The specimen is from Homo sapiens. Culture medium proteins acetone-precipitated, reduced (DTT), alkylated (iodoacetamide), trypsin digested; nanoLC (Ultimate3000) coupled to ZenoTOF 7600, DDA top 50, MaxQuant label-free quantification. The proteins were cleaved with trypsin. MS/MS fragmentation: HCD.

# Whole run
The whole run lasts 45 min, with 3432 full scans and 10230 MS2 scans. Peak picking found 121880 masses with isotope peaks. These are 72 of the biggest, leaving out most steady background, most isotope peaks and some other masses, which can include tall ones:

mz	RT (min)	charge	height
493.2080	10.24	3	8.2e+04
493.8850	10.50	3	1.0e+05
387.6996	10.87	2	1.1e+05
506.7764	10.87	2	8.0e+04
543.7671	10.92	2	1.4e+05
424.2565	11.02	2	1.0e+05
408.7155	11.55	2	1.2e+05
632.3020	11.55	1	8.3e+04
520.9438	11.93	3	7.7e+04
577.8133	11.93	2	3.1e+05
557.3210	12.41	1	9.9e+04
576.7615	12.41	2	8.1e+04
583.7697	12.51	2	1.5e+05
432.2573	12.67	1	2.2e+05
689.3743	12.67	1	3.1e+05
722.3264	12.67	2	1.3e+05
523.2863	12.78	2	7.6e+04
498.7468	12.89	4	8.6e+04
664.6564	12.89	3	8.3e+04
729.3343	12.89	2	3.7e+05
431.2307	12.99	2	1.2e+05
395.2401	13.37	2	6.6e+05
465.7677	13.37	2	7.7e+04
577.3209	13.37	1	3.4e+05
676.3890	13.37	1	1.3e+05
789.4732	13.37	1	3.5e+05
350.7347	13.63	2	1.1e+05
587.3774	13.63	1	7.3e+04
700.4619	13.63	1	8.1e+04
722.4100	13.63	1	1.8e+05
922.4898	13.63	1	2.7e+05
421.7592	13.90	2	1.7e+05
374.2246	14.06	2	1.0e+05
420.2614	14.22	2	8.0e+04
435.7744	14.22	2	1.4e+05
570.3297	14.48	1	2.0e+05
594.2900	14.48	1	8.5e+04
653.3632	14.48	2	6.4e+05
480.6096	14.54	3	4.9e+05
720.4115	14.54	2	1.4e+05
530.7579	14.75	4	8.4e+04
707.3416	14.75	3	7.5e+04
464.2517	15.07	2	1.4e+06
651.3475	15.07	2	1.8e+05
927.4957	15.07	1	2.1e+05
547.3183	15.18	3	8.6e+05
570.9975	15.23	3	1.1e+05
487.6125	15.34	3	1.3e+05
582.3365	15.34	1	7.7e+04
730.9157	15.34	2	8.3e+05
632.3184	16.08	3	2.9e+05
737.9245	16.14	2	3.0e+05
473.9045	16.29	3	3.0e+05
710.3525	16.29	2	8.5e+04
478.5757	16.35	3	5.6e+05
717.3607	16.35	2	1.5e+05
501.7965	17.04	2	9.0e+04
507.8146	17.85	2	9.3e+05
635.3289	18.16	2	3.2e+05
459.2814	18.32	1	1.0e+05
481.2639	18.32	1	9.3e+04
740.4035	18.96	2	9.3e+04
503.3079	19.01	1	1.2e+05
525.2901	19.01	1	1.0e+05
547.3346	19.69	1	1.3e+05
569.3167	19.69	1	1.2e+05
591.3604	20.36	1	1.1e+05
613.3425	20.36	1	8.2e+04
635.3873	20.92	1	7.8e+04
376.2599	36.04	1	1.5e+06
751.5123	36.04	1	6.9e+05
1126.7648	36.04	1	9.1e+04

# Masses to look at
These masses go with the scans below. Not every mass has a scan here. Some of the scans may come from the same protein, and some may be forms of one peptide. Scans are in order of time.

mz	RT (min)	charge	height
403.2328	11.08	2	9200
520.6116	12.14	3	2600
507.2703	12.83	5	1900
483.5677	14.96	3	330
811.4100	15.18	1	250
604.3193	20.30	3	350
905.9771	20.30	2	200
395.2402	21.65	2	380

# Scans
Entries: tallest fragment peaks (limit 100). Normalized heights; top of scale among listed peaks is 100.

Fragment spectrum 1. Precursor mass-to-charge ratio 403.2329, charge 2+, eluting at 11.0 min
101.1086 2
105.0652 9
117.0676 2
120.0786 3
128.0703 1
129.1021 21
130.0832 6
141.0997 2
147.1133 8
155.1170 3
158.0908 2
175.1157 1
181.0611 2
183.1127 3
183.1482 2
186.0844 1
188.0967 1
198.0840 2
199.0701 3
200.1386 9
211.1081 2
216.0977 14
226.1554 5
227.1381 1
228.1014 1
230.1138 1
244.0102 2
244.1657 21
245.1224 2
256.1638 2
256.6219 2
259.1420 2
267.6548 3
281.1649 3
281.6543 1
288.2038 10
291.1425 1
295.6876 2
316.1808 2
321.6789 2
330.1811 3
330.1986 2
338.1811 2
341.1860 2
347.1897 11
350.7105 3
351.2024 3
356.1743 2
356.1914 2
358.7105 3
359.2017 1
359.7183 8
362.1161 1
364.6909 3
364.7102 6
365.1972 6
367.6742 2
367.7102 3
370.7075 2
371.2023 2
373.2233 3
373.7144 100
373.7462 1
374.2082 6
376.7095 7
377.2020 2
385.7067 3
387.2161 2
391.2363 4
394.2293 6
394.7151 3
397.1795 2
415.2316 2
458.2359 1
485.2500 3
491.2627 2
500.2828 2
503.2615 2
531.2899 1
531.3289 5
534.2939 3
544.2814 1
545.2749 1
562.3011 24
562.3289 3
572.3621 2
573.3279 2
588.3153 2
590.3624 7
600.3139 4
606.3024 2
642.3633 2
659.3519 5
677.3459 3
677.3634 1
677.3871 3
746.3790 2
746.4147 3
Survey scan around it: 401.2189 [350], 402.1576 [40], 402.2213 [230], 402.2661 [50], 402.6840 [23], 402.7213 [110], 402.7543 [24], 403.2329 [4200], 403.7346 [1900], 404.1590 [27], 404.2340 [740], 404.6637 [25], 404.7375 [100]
Assignments: no ion series assigned
Possible identities: no peptide assigned

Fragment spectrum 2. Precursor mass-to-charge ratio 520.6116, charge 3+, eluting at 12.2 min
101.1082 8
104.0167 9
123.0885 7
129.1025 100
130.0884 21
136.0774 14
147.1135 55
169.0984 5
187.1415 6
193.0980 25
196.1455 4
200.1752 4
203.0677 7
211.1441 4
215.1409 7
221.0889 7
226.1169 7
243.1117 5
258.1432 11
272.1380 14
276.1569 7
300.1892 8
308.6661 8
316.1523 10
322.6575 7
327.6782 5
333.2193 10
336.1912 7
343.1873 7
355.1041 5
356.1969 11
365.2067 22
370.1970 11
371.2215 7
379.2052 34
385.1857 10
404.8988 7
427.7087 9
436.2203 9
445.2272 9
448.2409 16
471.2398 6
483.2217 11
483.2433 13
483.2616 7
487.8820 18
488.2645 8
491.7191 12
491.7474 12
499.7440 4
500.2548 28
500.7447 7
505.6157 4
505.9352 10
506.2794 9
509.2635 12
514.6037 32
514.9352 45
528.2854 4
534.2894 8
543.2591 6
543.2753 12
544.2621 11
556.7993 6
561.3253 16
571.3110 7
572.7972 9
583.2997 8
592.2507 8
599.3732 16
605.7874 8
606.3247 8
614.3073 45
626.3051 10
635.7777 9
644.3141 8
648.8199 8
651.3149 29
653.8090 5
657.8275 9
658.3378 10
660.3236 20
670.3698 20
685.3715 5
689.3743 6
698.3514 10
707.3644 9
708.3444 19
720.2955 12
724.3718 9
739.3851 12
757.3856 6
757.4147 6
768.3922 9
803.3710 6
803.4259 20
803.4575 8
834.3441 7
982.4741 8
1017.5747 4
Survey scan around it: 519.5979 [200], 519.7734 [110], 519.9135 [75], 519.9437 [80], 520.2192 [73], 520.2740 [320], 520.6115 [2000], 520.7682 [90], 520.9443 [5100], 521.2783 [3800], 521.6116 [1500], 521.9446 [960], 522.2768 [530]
Assignments: y1 at 147.1135; y3 at 333.2193; y4 at 448.2409; y5 at 561.3253; y6 at 689.3743; y7 at 803.4259; y9 at 1017.5747; y10^2 at 606.3247; y11^2 at 670.3698; b2 at 221.0889; b4 at 543.2753; b4^2 at 272.1380; b5 at 644.3141; b5^2 at 322.6575; b6 at 757.3856; b6^2 at 379.2052; b7^2 at 436.2203; b8^2 at 500.2548; b9^2 at 556.7993; b10^2 at 614.3073; b11^2 at 657.8275; b12^2 at 707.3644; y1-H2O at 129.1025; y1-NH3 at 130.0884; y6-H2O^2 at 336.1912; b5-H2O at 626.3051; b6-H2O at 739.3851; b6-H2O^2 at 370.1970; b7-NH3^2 at 427.7087; b8-NH3 at 982.4741; b8-NH3^2 at 491.7474; b10-NH3^2 at 605.7874; b11-H2O^2 at 648.8199; b12-H2O^2 at 698.3514; a2 at 193.0980; precursor-H2O^3 at 514.6037; precursor-NH3^3 at 514.9352; internal DS at 203.0677; internal TL at 215.1409; internal IDS at 316.1523; imm. K at 101.1082; imm. Y at 136.0774
Possible identities:
1. GYKH[+57.0215]TLNQIDSVK (confidence 65%)
2. GYK[+57.0215]HTLNQIDSVK (confidence 5%)
Positional isomers that this scan does not fully resolve.

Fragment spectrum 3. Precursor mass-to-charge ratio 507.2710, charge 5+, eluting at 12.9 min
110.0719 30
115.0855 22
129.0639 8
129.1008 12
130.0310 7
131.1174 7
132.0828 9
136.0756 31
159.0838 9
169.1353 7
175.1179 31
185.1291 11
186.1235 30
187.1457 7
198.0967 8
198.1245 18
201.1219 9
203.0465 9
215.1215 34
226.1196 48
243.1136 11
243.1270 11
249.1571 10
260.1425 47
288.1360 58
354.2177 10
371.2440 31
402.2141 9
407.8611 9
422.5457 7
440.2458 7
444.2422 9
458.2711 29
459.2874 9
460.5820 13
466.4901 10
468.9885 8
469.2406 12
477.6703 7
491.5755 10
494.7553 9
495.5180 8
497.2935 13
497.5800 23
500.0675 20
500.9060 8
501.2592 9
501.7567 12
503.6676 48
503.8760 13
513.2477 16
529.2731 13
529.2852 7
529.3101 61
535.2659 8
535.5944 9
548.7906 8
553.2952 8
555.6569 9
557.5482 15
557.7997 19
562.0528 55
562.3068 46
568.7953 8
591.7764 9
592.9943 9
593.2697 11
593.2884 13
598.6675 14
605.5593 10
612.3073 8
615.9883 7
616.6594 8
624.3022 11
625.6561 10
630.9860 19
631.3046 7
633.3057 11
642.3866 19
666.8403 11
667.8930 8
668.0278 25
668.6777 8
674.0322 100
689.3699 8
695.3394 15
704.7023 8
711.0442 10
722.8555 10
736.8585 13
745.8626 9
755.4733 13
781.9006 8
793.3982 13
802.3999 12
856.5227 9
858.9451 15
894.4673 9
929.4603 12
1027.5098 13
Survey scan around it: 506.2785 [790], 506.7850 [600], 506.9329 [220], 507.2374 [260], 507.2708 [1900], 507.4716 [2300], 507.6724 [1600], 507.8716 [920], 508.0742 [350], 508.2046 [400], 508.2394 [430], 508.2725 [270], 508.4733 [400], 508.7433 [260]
Assignments: y1 at 175.1179; y3 at 371.2440; y3^2 at 186.1235; y4 at 458.2711; y5 at 529.3101; y6 at 642.3866; y7 at 755.4733; y8 at 856.5227; y9^2 at 497.2935; y14^3 at 555.6569; y15^3 at 598.6675; y17^3 at 674.0322; b2 at 288.1360; b4 at 513.2477; b14^3 at 593.2884; b15^3 at 630.9860; b16^3 at 668.6777; y3-NH3 at 354.2177; b5-NH3 at 593.2697; a2 at 260.1425; precursor-H2O^5 at 503.6676; imm. H at 110.0719
Possible identities:
1. IC[+71.0371]PQPEEHRIQHHTLLASPVR (confidence 70%)

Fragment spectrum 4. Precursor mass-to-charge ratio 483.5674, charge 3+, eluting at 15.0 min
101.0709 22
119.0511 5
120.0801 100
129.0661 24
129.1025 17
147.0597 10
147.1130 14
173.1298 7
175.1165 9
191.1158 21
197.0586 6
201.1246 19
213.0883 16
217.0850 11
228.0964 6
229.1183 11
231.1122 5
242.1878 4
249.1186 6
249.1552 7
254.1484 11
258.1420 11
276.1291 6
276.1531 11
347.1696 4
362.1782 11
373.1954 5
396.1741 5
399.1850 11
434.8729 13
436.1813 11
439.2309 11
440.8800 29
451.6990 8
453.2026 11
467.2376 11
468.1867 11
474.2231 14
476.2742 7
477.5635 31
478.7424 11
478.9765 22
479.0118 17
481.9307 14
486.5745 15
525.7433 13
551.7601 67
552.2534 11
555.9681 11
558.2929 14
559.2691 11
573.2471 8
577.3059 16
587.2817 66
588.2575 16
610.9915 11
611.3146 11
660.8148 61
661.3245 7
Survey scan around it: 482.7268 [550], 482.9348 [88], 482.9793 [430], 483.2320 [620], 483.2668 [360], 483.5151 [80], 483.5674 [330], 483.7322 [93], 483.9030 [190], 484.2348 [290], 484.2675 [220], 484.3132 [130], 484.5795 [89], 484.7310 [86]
Assignments: no ion series assigned
Possible identities: not identified

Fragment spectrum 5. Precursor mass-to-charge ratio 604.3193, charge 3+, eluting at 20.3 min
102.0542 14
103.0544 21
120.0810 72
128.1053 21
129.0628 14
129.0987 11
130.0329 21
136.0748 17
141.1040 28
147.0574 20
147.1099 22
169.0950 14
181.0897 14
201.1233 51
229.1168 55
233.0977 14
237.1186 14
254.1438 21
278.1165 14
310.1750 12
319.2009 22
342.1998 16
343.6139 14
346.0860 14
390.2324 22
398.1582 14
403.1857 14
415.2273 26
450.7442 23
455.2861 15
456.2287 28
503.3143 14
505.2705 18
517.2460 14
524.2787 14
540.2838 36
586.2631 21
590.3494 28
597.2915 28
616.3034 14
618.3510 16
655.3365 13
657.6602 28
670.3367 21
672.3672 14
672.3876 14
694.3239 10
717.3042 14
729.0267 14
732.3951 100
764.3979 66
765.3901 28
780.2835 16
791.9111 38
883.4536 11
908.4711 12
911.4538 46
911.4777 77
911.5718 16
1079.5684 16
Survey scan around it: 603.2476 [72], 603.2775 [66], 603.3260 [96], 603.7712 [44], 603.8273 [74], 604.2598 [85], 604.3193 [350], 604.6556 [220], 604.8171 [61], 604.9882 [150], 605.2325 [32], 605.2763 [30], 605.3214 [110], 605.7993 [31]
Assignments: y1 at 147.1099; y3 at 319.2009; y4 at 390.2324; y5 at 503.3143; y6 at 590.3494; y7 at 764.3979; y8 at 911.4538; y8^2 at 456.2287; y10 at 1079.5684; y10^2 at 540.2838; y11^2 at 597.2915; y14^2 at 791.9111; b2 at 229.1168; b3 at 342.1998; b4 at 455.2861; b5 at 618.3510; b6 at 732.3951; b8-NH3 at 883.4536; a2 at 201.1233; internal PA at 169.0950; imm. E at 102.0542; imm. F at 120.0810; imm. Y at 136.0748
Possible identities:
1. VELLYNPAFC[+71.0371]SLATAK (confidence 90%)

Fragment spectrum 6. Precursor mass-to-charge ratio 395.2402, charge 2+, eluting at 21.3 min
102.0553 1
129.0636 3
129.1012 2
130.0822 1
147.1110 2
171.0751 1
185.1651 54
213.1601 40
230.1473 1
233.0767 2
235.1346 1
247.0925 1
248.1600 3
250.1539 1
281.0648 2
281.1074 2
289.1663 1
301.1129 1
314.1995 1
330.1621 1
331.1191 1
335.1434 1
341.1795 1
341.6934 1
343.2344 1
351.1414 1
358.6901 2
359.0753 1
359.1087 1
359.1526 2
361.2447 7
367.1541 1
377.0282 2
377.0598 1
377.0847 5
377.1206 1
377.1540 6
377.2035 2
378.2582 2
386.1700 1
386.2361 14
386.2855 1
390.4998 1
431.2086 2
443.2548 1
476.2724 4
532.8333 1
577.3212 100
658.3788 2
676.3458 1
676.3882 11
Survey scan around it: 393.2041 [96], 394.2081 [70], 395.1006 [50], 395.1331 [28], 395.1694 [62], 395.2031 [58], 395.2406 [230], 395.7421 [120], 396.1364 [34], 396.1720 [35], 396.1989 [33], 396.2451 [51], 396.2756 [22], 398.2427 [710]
Assignments: y1 at 147.1110; y2 at 248.1600; y3 at 361.2447; y4 at 476.2724; y5 at 577.3212; y5^2 at 289.1663; y6 at 676.3882; b2 at 213.1601; y1-H2O at 129.1012; y2-H2O at 230.1473; y3-H2O at 343.2344; y6-H2O at 658.3788; a2 at 185.1651; precursor-H2O^2 at 386.2361
Possible identities:
1. LVTDLTK (confidence 90%)

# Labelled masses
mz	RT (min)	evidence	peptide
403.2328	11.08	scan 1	unknown
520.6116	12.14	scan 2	GYKH[+57.0215]TLNQIDSVK (uncertain)
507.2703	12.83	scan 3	IC[+71.0371]PQPEEHRIQHHTLLASPVR (uncertain)
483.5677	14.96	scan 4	unknown
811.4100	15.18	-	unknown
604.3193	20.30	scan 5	VELLYNPAFC[+71.0371]SLATAK
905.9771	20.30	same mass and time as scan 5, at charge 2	VELLYNPAFC[+71.0371]SLATAK
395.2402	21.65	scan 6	LVTDLTK